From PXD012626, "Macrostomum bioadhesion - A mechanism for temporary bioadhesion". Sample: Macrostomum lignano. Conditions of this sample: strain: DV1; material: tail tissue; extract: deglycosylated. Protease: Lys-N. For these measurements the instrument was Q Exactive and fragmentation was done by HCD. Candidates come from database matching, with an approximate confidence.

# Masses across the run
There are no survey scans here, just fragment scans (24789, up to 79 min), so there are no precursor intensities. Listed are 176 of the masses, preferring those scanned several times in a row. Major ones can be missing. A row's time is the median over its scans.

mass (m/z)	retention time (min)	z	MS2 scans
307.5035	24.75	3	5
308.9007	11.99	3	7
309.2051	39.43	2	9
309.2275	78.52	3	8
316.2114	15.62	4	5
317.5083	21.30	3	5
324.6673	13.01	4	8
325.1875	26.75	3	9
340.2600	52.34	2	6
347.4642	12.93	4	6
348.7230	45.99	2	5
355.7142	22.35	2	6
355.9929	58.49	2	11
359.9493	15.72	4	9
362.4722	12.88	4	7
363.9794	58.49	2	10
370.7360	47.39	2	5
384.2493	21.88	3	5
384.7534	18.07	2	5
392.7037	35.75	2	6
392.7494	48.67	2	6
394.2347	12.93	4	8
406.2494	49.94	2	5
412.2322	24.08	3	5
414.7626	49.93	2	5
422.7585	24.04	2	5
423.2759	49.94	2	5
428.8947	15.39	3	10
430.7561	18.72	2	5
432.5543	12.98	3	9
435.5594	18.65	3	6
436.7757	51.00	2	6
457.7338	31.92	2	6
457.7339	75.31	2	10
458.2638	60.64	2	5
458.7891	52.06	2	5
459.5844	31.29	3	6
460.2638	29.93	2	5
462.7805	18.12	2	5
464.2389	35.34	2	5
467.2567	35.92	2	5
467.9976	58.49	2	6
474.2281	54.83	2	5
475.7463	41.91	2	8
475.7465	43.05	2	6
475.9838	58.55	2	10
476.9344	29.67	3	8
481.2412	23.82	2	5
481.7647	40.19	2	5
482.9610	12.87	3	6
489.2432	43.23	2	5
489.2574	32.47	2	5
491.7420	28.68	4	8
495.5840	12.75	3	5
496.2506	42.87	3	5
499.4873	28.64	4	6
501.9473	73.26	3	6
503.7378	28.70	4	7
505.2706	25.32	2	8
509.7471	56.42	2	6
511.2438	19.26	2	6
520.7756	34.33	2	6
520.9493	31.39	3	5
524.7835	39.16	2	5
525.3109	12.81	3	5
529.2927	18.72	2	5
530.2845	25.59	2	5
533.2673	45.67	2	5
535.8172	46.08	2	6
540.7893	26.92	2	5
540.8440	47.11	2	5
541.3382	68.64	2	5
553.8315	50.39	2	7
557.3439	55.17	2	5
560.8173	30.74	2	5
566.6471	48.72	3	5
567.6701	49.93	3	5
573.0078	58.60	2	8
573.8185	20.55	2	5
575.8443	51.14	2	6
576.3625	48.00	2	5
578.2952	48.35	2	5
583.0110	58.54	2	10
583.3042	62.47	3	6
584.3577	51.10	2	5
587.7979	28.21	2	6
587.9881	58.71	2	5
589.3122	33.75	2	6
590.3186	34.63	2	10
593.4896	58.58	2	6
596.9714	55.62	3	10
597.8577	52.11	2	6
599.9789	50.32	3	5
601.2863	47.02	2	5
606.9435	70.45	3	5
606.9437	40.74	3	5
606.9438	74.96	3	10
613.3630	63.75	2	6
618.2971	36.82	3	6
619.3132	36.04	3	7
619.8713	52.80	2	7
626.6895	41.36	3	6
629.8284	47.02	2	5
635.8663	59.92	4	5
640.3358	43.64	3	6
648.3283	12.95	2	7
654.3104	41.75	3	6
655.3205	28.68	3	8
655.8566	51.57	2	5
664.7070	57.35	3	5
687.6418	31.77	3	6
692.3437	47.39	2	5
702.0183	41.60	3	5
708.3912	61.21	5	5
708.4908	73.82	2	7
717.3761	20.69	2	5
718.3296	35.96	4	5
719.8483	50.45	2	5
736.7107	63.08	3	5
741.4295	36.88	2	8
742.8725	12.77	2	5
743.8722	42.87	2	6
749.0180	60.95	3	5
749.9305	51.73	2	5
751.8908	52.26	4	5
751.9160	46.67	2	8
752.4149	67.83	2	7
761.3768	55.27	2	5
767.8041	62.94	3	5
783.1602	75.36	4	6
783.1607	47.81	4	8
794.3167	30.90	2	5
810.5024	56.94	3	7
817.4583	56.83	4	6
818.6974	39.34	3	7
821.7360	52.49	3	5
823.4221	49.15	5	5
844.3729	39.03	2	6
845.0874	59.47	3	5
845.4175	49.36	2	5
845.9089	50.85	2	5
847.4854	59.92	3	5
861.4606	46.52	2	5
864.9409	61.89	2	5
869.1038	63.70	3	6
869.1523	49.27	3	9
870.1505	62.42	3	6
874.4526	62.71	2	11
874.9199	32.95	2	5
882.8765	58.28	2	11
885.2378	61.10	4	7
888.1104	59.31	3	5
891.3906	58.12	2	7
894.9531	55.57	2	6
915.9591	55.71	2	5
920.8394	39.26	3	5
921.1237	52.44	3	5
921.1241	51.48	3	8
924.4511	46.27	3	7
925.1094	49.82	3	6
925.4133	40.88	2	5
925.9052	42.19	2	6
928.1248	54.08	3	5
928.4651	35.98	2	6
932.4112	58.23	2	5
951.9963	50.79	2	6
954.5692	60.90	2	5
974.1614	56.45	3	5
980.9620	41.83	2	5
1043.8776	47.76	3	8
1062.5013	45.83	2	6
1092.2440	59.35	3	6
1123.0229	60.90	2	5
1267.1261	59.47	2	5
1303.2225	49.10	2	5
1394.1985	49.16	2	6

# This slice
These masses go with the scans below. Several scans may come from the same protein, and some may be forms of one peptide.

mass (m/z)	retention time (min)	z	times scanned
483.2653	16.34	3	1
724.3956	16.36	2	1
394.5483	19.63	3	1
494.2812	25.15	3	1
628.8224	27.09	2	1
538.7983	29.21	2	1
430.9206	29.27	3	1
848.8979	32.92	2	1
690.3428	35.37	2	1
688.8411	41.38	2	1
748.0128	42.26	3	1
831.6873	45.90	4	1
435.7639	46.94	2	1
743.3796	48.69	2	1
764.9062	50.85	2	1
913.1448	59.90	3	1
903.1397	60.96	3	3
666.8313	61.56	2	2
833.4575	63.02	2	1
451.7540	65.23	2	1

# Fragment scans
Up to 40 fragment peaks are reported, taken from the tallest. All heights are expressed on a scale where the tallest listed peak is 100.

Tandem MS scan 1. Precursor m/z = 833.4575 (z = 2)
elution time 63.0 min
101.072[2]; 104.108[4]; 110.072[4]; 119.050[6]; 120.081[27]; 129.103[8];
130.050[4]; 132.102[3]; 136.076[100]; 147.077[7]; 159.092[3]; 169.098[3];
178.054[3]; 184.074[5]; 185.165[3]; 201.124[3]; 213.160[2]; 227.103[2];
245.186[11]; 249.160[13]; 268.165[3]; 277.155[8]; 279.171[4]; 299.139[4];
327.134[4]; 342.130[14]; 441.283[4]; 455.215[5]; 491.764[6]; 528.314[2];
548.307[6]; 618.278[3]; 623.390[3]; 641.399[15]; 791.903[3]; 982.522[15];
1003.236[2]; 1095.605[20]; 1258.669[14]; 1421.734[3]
Matched peaks:
132.102,y(1)
245.186,y(2)
441.283,b(5)
528.314,b(6)
641.399,b(7)
982.522,b(10)
491.764,b(10)(2+)
1095.605,b(11)
548.307,b(11)(2+)
1258.669,b(12)
1421.734,b(13)
169.098,b(2)-NH3
623.390,b(7)-H2O
201.124,int SL
227.103,int PE
249.160,int LY-CO
277.155,int LY
299.139,int YY-CO
327.134,int YY
342.130,int PED
455.215,int LPED
618.278,int PEDLY
136.076,immonium Y
Possible identities:
1) KGLAASLPEDLYYLI	99%
Source protein: Small ribosomal subunit protein uS15 (BOX15_Mlig026977g1, A0A267FJ56)

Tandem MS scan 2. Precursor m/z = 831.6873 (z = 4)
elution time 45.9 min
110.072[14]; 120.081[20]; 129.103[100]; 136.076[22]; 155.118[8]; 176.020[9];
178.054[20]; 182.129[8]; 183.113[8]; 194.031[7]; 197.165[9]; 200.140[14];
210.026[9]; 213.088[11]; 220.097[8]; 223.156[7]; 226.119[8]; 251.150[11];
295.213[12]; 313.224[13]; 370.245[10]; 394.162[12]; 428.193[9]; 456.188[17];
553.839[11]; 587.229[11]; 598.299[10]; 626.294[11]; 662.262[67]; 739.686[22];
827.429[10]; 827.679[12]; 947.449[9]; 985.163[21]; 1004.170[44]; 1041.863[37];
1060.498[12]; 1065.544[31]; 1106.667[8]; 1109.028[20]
Matched peaks:
947.449,y(16)(2+)
1060.498,y(18)(2+)
1109.028,y(19)(2+)
739.686,y(19)(3+)
985.163,y(26)(3+)
1004.170,y(27)(3+)
1041.863,y(28)(3+)
1065.544,y(29)(3+)
200.140,b(2)
313.224,b(3)
370.245,b(4)
1106.667,b(11)
553.839,b(11)(2+)
182.129,b(2)-H2O
183.113,b(2)-NH3
295.213,b(3)-H2O
226.119,int PGA
136.076,immonium Y
Possible identities:
1) KAIGPGAERLLPPEMGGQNRPMEELLAERY isolated at M+1	60%
2) another sequence or form	40%
Source protein: CRAL-TRIO domain-containing protein (A0A1I8HCA4), if the peptide is right

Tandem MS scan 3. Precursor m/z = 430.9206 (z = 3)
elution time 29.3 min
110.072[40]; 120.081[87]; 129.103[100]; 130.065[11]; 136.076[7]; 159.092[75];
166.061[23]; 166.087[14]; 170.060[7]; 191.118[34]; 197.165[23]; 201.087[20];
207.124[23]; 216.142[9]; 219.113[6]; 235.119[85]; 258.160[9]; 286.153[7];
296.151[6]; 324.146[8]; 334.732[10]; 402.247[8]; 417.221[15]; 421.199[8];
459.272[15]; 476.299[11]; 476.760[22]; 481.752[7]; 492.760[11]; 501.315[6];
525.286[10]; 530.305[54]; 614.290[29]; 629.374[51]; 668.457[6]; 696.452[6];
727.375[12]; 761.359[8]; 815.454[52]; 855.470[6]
Matched peaks:
417.221,y(3)
530.305,y(4)
629.374,y(5)
815.454,y(6)
476.760,y(7)(2+)
525.286,y(8)(2+)
476.299,b(4)
286.153,y(2)-NH3
459.272,b(4)-NH3
421.199,int PHW
110.072,immonium H
159.092,immonium W
Possible identities:
1) KIPHWVLNRQ	99%
Source protein: Small ribosomal subunit protein uS13 (A0A1I8F228)

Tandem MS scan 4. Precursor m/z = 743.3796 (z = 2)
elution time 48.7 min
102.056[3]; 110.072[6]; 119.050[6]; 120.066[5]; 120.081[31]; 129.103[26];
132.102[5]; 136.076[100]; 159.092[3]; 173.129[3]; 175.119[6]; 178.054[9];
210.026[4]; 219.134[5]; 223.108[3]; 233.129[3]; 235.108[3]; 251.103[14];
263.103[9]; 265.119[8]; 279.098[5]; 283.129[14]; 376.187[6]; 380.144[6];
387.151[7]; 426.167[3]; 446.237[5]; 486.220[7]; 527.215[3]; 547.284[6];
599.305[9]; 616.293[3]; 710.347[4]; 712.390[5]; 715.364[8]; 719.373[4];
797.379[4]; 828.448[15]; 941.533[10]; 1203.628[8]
Matched peaks:
120.066,y(1)
283.129,y(2)
616.293,b(6)
715.364,b(7)
828.448,b(8)
941.533,b(9)
1203.628,b(11)
102.056,y(1)-H2O
265.119,y(2)-H2O
380.144,y(3)-H2O
527.215,y(4)-H2O
235.108,int FD-CO
251.103,int DY-CO
263.103,int FD
279.098,int DY
376.187,int IFD
387.151,int PSSD
426.167,int FDY
486.220,int PSSDV
599.305,int PSSDVL
120.081,immonium F
136.076,immonium Y
Possible identities:
1) KTPSSDVLIFDYT	99%
Source protein: WD_REPEATS_REGION domain-containing protein (A0A1I8IRC8)

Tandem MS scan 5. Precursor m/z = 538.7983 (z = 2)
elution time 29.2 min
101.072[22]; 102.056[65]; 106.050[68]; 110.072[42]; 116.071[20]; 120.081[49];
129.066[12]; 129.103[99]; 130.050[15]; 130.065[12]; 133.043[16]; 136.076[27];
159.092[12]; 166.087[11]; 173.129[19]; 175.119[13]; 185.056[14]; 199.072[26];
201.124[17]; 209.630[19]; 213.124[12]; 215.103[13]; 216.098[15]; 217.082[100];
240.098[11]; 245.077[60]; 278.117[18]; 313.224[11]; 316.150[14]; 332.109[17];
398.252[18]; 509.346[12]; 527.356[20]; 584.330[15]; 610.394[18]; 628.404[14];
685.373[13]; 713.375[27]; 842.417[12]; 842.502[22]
Matched peaks:
106.050,y(1)
313.224,b(3)
527.356,b(5)
628.404,b(6)
842.502,b(8)
217.082,y(2)-H2O
332.109,y(3)-H2O
509.346,b(5)-H2O
610.394,b(6)-H2O
316.150,int TVD
102.056,immonium E
Possible identities:
1) KLATITVDES	99%
Source protein: CRAL-TRIO domain-containing protein (A0A1I8HCA4)

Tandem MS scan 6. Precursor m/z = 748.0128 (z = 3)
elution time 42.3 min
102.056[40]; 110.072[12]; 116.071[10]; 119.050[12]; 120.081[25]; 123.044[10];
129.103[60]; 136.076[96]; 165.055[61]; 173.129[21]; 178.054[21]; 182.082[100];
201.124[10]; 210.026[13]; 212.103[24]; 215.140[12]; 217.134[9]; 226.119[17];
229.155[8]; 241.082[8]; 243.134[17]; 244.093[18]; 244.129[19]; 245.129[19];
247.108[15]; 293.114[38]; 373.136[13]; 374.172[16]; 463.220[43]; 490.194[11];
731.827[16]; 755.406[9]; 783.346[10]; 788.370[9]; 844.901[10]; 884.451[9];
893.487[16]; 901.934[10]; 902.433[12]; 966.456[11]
Matched peaks:
182.082,y(1)
244.129,b(2)
731.827,b(12)(2+)
788.370,b(13)(2+)
901.934,b(15)(2+)
966.456,b(16)(2+)
293.114,y(2)-H2O
226.119,b(2)-H2O
373.136,int NEE
490.194,int DPNY
102.056,immonium E
136.076,immonium Y
902.433,b(15)(2+)+i
Possible identities:
1) KDPNYDDTVEERIINEEY	90%
Source protein: WD_REPEATS_REGION domain-containing protein (A0A1I8IRC8)

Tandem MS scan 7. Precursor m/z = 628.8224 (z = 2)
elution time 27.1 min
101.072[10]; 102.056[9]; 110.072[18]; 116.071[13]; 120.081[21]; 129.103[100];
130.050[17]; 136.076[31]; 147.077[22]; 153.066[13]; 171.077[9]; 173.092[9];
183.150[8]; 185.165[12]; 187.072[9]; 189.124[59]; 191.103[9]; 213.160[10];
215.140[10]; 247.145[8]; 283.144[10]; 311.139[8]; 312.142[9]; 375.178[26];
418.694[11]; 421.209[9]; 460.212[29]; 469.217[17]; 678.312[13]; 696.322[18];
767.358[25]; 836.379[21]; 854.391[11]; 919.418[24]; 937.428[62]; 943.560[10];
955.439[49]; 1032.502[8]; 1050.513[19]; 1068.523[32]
Matched peaks:
189.124,y(2)
421.209,b(3)
696.322,b(6)
767.358,b(7)
854.391,b(8)
955.439,b(9)
1068.523,b(10)
678.312,b(6)-H2O
375.178,b(7)-H2O(2+)
836.379,b(8)-H2O
418.694,b(8)-H2O(2+)
937.428,b(9)-H2O
469.217,b(9)-H2O(2+)
1050.513,b(10)-H2O
173.092,int TA
185.165,int LV-CO
213.160,int LV
215.140,int TL
102.056,immonium E
136.076,immonium Y
Possible identities:
1) KYESSTASTLVA	99%
Source protein: Small ribosomal subunit protein uS15 (BOX15_Mlig026977g1, A0A267FJ56)

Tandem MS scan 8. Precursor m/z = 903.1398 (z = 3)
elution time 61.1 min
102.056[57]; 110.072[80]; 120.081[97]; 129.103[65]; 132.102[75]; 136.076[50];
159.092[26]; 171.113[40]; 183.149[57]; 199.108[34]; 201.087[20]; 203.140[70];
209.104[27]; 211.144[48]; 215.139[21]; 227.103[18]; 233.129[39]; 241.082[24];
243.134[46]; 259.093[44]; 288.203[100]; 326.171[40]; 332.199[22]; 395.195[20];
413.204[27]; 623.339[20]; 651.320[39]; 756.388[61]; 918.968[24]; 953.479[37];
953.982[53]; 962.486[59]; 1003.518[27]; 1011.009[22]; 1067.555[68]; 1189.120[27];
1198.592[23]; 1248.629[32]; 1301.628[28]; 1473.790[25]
Matched peaks:
132.102,y(1)
203.140,y(2)
1301.628,b(11)
651.320,b(11)(2+)
756.388,b(13)(2+)
918.968,b(16)(2+)
962.486,b(17)(2+)
1011.009,b(18)(2+)
1067.555,b(19)(2+)
1189.120,y(21)-H2O(2+)
199.108,b(2)-NH3
953.479,b(17)-H2O(2+)
183.149,int PL-CO
201.087,int EA
211.144,int PL
215.139,int IE-CO
227.103,int PE
241.082,int EE-H2O
243.134,int IE
259.093,int EE
326.171,int PLD
413.204,int PLDS
623.339,int PLPLDS
102.056,immonium E
120.081,immonium F
159.092,immonium W
953.982,b(17)-H2O(2+)+i
Possible identities:
1) KSPRGSPEWFEPLPLDSPIIEEAL	90%
Source protein: CRAL-TRIO domain-containing protein (A0A1I8HCA4)

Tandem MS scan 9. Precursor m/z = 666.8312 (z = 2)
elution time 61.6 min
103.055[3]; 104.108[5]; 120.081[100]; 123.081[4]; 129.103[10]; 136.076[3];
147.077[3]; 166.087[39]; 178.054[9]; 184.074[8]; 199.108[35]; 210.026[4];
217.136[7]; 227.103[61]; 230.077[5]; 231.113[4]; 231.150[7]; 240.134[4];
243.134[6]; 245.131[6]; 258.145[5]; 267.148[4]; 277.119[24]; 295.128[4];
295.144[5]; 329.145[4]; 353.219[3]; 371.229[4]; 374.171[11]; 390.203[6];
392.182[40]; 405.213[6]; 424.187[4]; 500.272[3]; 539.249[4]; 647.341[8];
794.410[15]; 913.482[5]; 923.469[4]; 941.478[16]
Matched peaks:
166.087,y(1)
295.128,y(2)
392.182,y(3)
539.249,y(4)
258.145,b(2)
371.229,b(3)
500.272,b(4)
647.341,b(5)
794.410,b(6)
941.478,b(7)
277.119,y(2)-H2O
374.171,y(3)-H2O
240.134,b(2)-H2O
353.219,b(3)-H2O
923.469,b(7)-H2O
913.482,a(7)
199.108,int PE-CO
227.103,int PE
243.134,int EL
245.131,int FP
267.148,int FF-CO
295.144,int FF
390.203,int LEF
424.187,int EFF
120.081,immonium F
Possible identities:
1) KELEFFFPEF	99%
Source protein: Thioredoxin domain-containing protein (BOX15_Mlig025025g1, A0A267G270)

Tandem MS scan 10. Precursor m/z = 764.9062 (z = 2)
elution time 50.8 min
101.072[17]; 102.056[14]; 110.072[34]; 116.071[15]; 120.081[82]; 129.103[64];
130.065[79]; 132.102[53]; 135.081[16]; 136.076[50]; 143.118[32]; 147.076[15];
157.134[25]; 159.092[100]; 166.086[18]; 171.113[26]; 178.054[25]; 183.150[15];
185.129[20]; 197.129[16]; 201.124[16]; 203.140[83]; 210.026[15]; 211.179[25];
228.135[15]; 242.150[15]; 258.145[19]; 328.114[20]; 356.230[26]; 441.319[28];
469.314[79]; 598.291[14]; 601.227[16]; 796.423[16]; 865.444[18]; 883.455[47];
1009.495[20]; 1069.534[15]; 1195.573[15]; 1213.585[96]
Matched peaks:
132.102,y(1)
203.140,y(2)
356.230,b(4)
469.314,b(5)
796.423,b(8)
883.455,b(9)
1069.534,b(10)
1213.585,b(12)
185.129,y(2)-H2O
865.444,b(9)-H2O
1195.573,b(12)-H2O
598.291,b(12)-H2O(2+)
441.319,a(5)
143.118,int AV-CO
171.113,int AV
228.135,int GAV
242.150,int GIA
258.145,int SGI
328.114,int PDD
601.227,int PDDSW
159.092,immonium W
Possible identities:
1) KGAVLPDDSWSGIAL	99%
Source protein: Ubiquitin carboxyl-terminal hydrolase (A0A1I8HZN0)

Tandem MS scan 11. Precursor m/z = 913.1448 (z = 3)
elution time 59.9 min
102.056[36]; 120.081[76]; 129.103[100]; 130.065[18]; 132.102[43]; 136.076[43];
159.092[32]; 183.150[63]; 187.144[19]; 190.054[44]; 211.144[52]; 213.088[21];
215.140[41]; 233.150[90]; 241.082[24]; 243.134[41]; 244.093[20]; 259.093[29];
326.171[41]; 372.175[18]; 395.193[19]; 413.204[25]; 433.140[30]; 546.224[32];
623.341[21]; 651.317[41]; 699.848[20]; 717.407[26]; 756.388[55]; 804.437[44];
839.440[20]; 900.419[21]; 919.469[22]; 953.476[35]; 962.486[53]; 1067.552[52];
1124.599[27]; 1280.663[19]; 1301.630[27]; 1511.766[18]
Matched peaks:
132.102,y(1)
233.150,y(2)
717.407,y(6)
839.440,b(8)
1301.630,b(11)
651.317,b(11)(2+)
699.848,b(12)(2+)
1511.766,b(13)
756.388,b(13)(2+)
962.486,b(17)(2+)
1067.552,b(19)(2+)
215.140,y(2)-H2O
953.476,b(17)-H2O(2+)
183.150,int PL-CO
211.144,int PL
241.082,int EE-H2O
243.134,int IE
259.093,int EE
326.171,int PLD
372.175,int IEE
413.204,int PLDS
623.341,int PLPLDS
102.056,immonium E
120.081,immonium F
159.092,immonium W
Possible identities:
1) KSPRGSPEWFEPLPLDSPIIEETL	90%
Source protein: a variant or close relative of CRAL-TRIO domain-containing protein (A0A1I8HCA4)

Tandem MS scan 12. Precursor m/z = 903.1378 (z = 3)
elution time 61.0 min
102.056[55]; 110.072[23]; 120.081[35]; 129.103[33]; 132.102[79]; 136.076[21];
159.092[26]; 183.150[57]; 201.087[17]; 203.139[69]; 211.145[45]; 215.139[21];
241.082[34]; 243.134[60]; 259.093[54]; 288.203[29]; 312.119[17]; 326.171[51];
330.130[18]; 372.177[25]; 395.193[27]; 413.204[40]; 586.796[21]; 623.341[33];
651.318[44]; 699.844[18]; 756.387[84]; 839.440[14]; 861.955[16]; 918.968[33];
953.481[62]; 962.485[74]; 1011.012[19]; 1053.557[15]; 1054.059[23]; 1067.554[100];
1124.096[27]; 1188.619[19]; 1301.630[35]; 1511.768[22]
Same precursor as scan 8 and at about the same time. The peaks in common include that scan's b(11)(2+), b(13)(2+), b(16)(2+), b(17)(2+), b(18)(2+), b(19)(2+), y(1) and y(2).
Matched peaks:
132.102,y(1)
203.139,y(2)
839.440,b(8)
586.796,b(10)(2+)
1301.630,b(11)
651.318,b(11)(2+)
699.844,b(12)(2+)
1511.768,b(13)
756.387,b(13)(2+)
918.968,b(16)(2+)
962.485,b(17)(2+)
1011.012,b(18)(2+)
1067.554,b(19)(2+)
1124.096,b(20)(2+)
1188.619,b(21)(2+)
953.481,b(17)-H2O(2+)
183.150,int PL-CO
201.087,int EA
211.145,int PL
215.139,int IE-CO
241.082,int EE-H2O
243.134,int IE
259.093,int EE
312.119,int EEA-H2O
326.171,int PLD
330.130,int EEA
372.177,int IEE
413.204,int PLDS
623.341,int PLPLDS
102.056,immonium E
120.081,immonium F
159.092,immonium W
Possible identities:
1) KSPRGSPEWFEPLPLDSPIIEEAL	99%
Source protein: CRAL-TRIO domain-containing protein (A0A1I8HCA4)

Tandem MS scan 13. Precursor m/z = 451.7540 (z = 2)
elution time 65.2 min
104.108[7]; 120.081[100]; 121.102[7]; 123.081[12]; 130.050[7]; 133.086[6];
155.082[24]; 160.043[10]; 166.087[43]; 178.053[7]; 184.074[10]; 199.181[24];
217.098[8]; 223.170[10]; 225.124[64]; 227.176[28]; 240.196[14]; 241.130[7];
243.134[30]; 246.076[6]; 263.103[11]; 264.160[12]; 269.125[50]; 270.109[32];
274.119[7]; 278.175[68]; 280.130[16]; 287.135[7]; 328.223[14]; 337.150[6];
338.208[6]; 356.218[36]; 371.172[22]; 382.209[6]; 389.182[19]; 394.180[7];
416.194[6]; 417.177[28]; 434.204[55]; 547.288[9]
Matched peaks:
166.087,y(1)
280.130,y(2)
337.150,y(3)
434.204,y(4)
547.288,y(5)
130.050,b(1)
243.134,b(2)
356.218,b(3)
263.103,y(2)-NH3
416.194,y(4)-H2O
417.177,y(4)-NH3
225.124,b(2)-H2O
338.208,b(3)-H2O
328.223,a(3)
155.082,int PG
199.181,int LI-CO
227.176,int LI
269.125,int PGN
382.209,int IPGN
120.081,immonium F
Possible identities:
1) [+42.0106]-SLIIPGNF	99%
Source protein: Small ribosomal subunit protein uS13 (A0A1I8F228)

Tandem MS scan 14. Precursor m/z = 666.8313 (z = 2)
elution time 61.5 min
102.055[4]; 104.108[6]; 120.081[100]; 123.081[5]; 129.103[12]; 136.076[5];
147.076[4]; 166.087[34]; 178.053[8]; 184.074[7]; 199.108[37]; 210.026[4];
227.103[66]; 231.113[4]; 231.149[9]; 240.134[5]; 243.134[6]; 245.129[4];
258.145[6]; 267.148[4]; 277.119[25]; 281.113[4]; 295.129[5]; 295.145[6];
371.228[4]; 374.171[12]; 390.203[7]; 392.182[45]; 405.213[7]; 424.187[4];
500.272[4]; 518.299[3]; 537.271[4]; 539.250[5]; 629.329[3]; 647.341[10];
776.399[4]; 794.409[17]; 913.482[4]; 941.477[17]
Same precursor as scan 9 and at about the same time. Shared peaks include that scan's b(4), b(5), b(6), b(7), y(1), y(2), y(3) and y(4).
Matched peaks:
166.087,y(1)
295.129,y(2)
392.182,y(3)
539.250,y(4)
258.145,b(2)
371.228,b(3)
500.272,b(4)
647.341,b(5)
794.409,b(6)
941.477,b(7)
277.119,y(2)-H2O
374.171,y(3)-H2O
240.134,b(2)-H2O
629.329,b(5)-H2O
776.399,b(6)-H2O
913.482,a(7)
199.108,int PE-CO
227.103,int PE
243.134,int EL
245.129,int FP
267.148,int FF-CO
295.145,int FF
390.203,int LEF
424.187,int EFF
537.271,int LEFF
102.055,immonium E
120.081,immonium F
Possible identities:
1) KELEFFFPEF	99%
Source protein: Thioredoxin domain-containing protein (BOX15_Mlig025025g1, A0A267G270)

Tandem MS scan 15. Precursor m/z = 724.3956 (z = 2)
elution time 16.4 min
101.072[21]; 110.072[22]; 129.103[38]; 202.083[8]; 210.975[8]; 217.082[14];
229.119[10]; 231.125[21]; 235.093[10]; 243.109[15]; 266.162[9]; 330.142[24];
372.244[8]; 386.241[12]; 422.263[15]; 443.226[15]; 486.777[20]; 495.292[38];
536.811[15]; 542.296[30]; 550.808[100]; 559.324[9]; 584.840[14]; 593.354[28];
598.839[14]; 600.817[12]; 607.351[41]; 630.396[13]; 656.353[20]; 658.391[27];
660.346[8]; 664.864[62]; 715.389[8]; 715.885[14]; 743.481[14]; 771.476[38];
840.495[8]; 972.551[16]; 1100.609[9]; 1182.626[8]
Matched peaks:
235.093,y(2)
1182.626,y(10)
660.346,y(11)(2+)
266.162,b(2)
422.263,b(3)
559.324,b(4)
658.391,b(5)
771.476,b(6)
386.241,b(6)(2+)
972.551,b(8)
486.777,b(8)(2+)
1100.609,b(9)
550.808,b(9)(2+)
607.351,b(10)(2+)
664.864,b(11)(2+)
217.082,y(2)-H2O
542.296,b(4)-NH3
840.495,b(7)-H2O
598.839,b(10)-NH3(2+)
656.353,b(11)-NH3(2+)
630.396,a(5)
743.481,a(6)
715.389,parent-H2O(2+)
715.885,parent-NH3(2+)
202.083,int SN
229.119,int LD
243.109,int NQ
330.142,int SNQ
443.226,int ISNQ
101.072,immonium Q
110.072,immonium H
Possible identities:
1) KHRHVISNQLDT	99%
Source protein: Small ribosomal subunit protein uS13 (A0A1I8F228)

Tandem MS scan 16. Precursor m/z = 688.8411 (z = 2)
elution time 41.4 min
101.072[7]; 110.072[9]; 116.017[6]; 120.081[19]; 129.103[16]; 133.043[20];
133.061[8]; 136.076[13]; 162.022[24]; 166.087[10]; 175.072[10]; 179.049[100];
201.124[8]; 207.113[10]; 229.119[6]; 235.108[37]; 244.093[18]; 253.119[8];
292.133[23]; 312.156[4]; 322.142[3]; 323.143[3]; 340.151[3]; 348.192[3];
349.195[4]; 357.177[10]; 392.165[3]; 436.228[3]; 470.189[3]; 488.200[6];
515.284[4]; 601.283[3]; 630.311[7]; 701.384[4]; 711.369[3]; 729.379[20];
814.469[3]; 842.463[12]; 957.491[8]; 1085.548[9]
Matched peaks:
179.049,y(1)
292.133,y(2)
515.284,b(5)
630.311,b(6)
729.379,b(7)
842.463,b(8)
957.491,b(9)
1085.548,b(10)
711.369,b(7)-H2O
701.384,a(7)
814.469,a(8)
357.177,int IDQ
101.072,immonium Q
133.043,immonium C(cam)
Possible identities:
1) KLSADDVIDQIC[+57.0215]	99%
Source protein: Small ribosomal subunit protein uS15 (BOX15_Mlig026977g1, A0A267FJ56)

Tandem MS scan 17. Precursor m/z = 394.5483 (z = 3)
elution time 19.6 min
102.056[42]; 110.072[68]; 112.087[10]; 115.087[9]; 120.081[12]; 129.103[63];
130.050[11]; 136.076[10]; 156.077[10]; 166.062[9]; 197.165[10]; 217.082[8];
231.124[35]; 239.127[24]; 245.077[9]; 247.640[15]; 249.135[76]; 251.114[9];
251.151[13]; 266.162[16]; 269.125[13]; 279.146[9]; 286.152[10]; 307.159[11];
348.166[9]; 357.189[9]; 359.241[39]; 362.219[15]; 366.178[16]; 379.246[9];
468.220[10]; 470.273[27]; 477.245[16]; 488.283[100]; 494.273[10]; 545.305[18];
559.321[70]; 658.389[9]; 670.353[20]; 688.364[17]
Matched peaks:
359.241,y(3)
488.283,y(4)
559.321,y(5)
688.364,y(6)
266.162,b(2)
379.246,b(3)
494.273,b(4)
247.640,b(4)(2+)
470.273,y(4)-H2O
670.353,y(6)-H2O
249.135,b(2)-NH3
362.219,b(3)-NH3
477.245,b(4)-NH3
239.127,b(4)-NH3(2+)
217.082,int DE-CO
245.077,int DE
251.151,int HL
286.152,int ER
357.189,int AER
366.178,int HLD
102.056,immonium E
110.072,immonium H
112.087,immonium R-NH3
Possible identities:
1) KHLDEAERLA	99%
Source protein: Thioredoxin domain-containing protein (BOX15_Mlig025025g1, A0A267G270)

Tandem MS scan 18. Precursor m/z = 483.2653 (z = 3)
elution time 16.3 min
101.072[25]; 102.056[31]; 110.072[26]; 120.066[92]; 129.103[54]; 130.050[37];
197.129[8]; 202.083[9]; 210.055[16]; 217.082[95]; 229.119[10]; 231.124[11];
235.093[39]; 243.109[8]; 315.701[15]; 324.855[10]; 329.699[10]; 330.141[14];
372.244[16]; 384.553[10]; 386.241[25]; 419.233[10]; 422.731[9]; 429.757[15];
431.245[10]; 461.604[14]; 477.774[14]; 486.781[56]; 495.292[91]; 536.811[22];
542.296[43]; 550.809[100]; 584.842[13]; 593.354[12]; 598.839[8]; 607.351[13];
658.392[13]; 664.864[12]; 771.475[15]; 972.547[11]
The same neutral mass as scan 15, at another charge and at about the same time. Shared peaks include scan 15's b(6), b(6)(2+), b(8), b(8)(2+), b(9)(2+), b(10)(2+), b(11)(2+) and y(2).
Matched peaks:
120.066,y(1)
235.093,y(2)
658.392,b(5)
329.699,b(5)(2+)
771.475,b(6)
386.241,b(6)(2+)
429.757,b(7)(2+)
972.547,b(8)
486.781,b(8)(2+)
550.809,b(9)(2+)
607.351,b(10)(2+)
664.864,b(11)(2+)
102.056,y(1)-H2O
217.082,y(2)-H2O
542.296,b(4)-NH3
477.774,b(8)-H2O(2+)
598.839,b(10)-NH3(2+)
202.083,int SN
229.119,int LD
243.109,int NQ
330.141,int SNQ
101.072,immonium Q
110.072,immonium H
Possible identities:
1) KHRHVISNQLDT	99%
Source protein: Small ribosomal subunit protein uS13 (A0A1I8F228)

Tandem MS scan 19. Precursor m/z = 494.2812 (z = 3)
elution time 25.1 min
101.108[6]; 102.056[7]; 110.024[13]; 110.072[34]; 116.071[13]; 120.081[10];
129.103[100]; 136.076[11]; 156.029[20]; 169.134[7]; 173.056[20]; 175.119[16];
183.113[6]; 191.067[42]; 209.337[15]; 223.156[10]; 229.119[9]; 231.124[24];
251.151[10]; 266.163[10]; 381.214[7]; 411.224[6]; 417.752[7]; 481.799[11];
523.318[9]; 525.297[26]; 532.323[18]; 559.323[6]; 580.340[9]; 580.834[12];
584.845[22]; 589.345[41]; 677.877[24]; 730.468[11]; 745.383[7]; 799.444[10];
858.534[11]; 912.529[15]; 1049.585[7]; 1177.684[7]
Matched peaks:
191.067,y(2)
266.163,b(2)
481.799,b(8)(2+)
532.323,b(9)(2+)
1177.684,b(10)
589.345,b(10)(2+)
173.056,y(2)-H2O
523.318,b(9)-H2O(2+)
580.340,b(10)-H2O(2+)
580.834,b(10)-NH3(2+)
101.108,a(1)
110.072,immonium H
Possible identities:
1) KHIIRISNTNIDG	90%
Source protein: Small ribosomal subunit protein uS13 (A0A1I8F228)

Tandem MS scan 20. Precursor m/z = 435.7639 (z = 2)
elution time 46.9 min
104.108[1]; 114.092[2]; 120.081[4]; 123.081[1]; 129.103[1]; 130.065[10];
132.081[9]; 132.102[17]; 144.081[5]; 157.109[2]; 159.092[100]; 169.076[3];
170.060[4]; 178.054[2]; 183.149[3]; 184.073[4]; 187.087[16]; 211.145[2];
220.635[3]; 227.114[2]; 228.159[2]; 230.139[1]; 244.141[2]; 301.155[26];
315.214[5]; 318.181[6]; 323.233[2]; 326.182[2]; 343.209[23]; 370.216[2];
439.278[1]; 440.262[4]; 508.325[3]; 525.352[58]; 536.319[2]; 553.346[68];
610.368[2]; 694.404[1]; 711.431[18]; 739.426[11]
Matched peaks:
132.102,y(1)
318.181,y(2)
244.141,b(2)
343.209,b(3)
440.262,b(4)
220.635,b(4)(2+)
553.346,b(5)
739.426,b(6)
370.216,b(6)(2+)
114.092,y(1)-H2O
227.114,b(2)-NH3
326.182,b(3)-NH3
536.319,b(5)-NH3
315.214,a(3)
525.352,a(5)
711.431,a(6)
183.149,int PL-CO
211.145,int PL
159.092,immonium W
Possible identities:
1) RSVPLWL	99%
Source protein: Small ribosomal subunit protein uS15 (BOX15_Mlig026977g1, A0A267FJ56)

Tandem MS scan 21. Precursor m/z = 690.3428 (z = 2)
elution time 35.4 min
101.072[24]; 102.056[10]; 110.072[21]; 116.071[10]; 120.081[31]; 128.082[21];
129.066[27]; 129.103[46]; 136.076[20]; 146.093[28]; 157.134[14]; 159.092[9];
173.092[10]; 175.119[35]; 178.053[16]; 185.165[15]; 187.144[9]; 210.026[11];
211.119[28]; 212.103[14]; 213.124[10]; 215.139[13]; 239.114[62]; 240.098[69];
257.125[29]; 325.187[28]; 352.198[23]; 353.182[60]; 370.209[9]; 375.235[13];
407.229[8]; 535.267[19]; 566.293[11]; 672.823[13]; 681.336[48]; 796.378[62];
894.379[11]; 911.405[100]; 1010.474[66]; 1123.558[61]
Matched peaks:
175.119,y(1)
375.235,y(3)
535.267,y(4)
796.378,y(6)
911.405,y(7)
1010.474,y(8)
1123.558,y(9)
257.125,b(2)
370.209,b(3)
894.379,y(7)-NH3
239.114,b(2)-H2O
240.098,b(2)-NH3
352.198,b(3)-H2O
353.182,b(3)-NH3
566.293,b(5)-H2O
101.072,a(1)
681.336,parent-H2O(2+)
120.081,immonium F
Possible identities:
1) QQLVDNFC[+57.0215]TVR	99%
Source protein: CRAL-TRIO domain-containing protein (A0A1I8HCA4)

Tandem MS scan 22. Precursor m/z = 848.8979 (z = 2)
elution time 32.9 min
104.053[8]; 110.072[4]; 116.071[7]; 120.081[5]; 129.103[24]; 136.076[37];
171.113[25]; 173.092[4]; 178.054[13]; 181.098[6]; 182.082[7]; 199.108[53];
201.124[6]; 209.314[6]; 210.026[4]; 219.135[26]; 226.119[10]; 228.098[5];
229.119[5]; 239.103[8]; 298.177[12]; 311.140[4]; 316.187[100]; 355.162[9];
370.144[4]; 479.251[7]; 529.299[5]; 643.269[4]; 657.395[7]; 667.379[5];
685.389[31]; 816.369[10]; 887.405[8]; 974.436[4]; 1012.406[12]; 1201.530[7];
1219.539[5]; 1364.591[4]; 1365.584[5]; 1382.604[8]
Matched peaks:
182.082,y(1)
239.103,y(2)
370.144,y(3)
1012.406,y(10)
529.299,b(5)
685.389,b(7)
199.108,b(2)-NH3
667.379,b(7)-H2O
657.395,a(7)
355.162,int PQE
104.053,immonium M
136.076,immonium Y
Possible identities:
1) KSLAEGVPQESGGSMGY	90%
Source protein: Peptidyl-prolyl cis-trans isomerase (BOX15_Mlig005757g1, A0A267EC51)
Likely interfering peptide: KDNQC[+57.0215]GIASSASYPTV/2 at m/z 849.40, with y(2) 219.135, y(3) 316.187, y(4) 479.251, b(7) 816.369, b(8) 887.405, b(9) 974.436, b(12) 1219.539, b(13) 1382.604

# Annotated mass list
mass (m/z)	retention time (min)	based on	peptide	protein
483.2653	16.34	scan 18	KHRHVISNQLDT	Small ribosomal subunit protein uS13 (A0A1I8F228)
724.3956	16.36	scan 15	KHRHVISNQLDT	Small ribosomal subunit protein uS13 (A0A1I8F228)
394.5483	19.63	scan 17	KHLDEAERLA	Thioredoxin domain-containing protein (A0A267G270)
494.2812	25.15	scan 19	KHIIRISNTNIDG	Small ribosomal subunit protein uS13 (A0A1I8F228)
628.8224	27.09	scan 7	KYESSTASTLVA	Small ribosomal subunit protein uS15 (A0A267FJ56)
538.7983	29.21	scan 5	KLATITVDES	CRAL-TRIO domain-containing protein (A0A1I8HCA4)
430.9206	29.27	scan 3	KIPHWVLNRQ	Small ribosomal subunit protein uS13 (A0A1I8F228)
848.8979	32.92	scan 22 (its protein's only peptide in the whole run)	KSLAEGVPQESGGSMGY	Peptidyl-prolyl cis-trans isomerase (A0A267EC51) (rests on one peptide)
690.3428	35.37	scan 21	QQLVDNFC[+57.0215]TVR	CRAL-TRIO domain-containing protein (A0A1I8HCA4)
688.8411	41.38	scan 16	KLSADDVIDQIC[+57.0215]	Small ribosomal subunit protein uS15 (A0A267FJ56)
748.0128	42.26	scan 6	KDPNYDDTVEERIINEEY	WD_REPEATS_REGION domain-containing protein (A0A1I8IRC8)
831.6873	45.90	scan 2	KAIGPGAERLLPPEMGGQNRPMEELLAERY isolated at M+1 (uncertain)	CRAL-TRIO domain-containing protein (A0A1I8HCA4), if the peptide is right
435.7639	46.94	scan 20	RSVPLWL	Small ribosomal subunit protein uS15 (A0A267FJ56)
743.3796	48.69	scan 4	KTPSSDVLIFDYT	WD_REPEATS_REGION domain-containing protein (A0A1I8IRC8)
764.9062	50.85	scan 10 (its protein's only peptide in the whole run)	KGAVLPDDSWSGIAL	Ubiquitin carboxyl-terminal hydrolase (A0A1I8HZN0) (rests on one peptide)
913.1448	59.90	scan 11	KSPRGSPEWFEPLPLDSPIIEETL	a variant or close relative of CRAL-TRIO domain-containing protein (A0A1I8HCA4)
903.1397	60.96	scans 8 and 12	KSPRGSPEWFEPLPLDSPIIEEAL	CRAL-TRIO domain-containing protein (A0A1I8HCA4)
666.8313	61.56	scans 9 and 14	KELEFFFPEF	Thioredoxin domain-containing protein (A0A267G270)
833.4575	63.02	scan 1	KGLAASLPEDLYYLI	Small ribosomal subunit protein uS15 (A0A267FJ56)
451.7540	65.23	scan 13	[+42.0106]-SLIIPGNF	Small ribosomal subunit protein uS13 (A0A1I8F228)

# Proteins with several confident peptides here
- Scans 1, 7, 16 and 20: 4 peptides of Small ribosomal subunit protein uS15 (BOX15_Mlig026977g1, A0A267FJ56). These scans cover residues 20-38, 78-92 and 140-151 of its 151 residues.
- Scans 3, 13, 15, 18 and 19: 4 peptides of Small ribosomal subunit protein uS13 (A0A1I8F228). These scans cover residues 2-22, 75-84 and 91-102 of its 321 residues.
- Scans 4 and 6: 2 peptides of WD_REPEATS_REGION domain-containing protein (A0A1I8IRC8). These scans cover residues 170-187 and 309-321 of its 603 residues.
- Scans 5, 8, 11, 12 and 21: 4 peptides of CRAL-TRIO domain-containing protein (A0A1I8HCA4) or of its close relatives. Scan 2 may belong here too.
- Scans 9, 14 and 17: 2 peptides of Thioredoxin domain-containing protein (BOX15_Mlig025025g1, A0A267G270). These scans cover residues 137-146 and 288-297 of its 853 residues.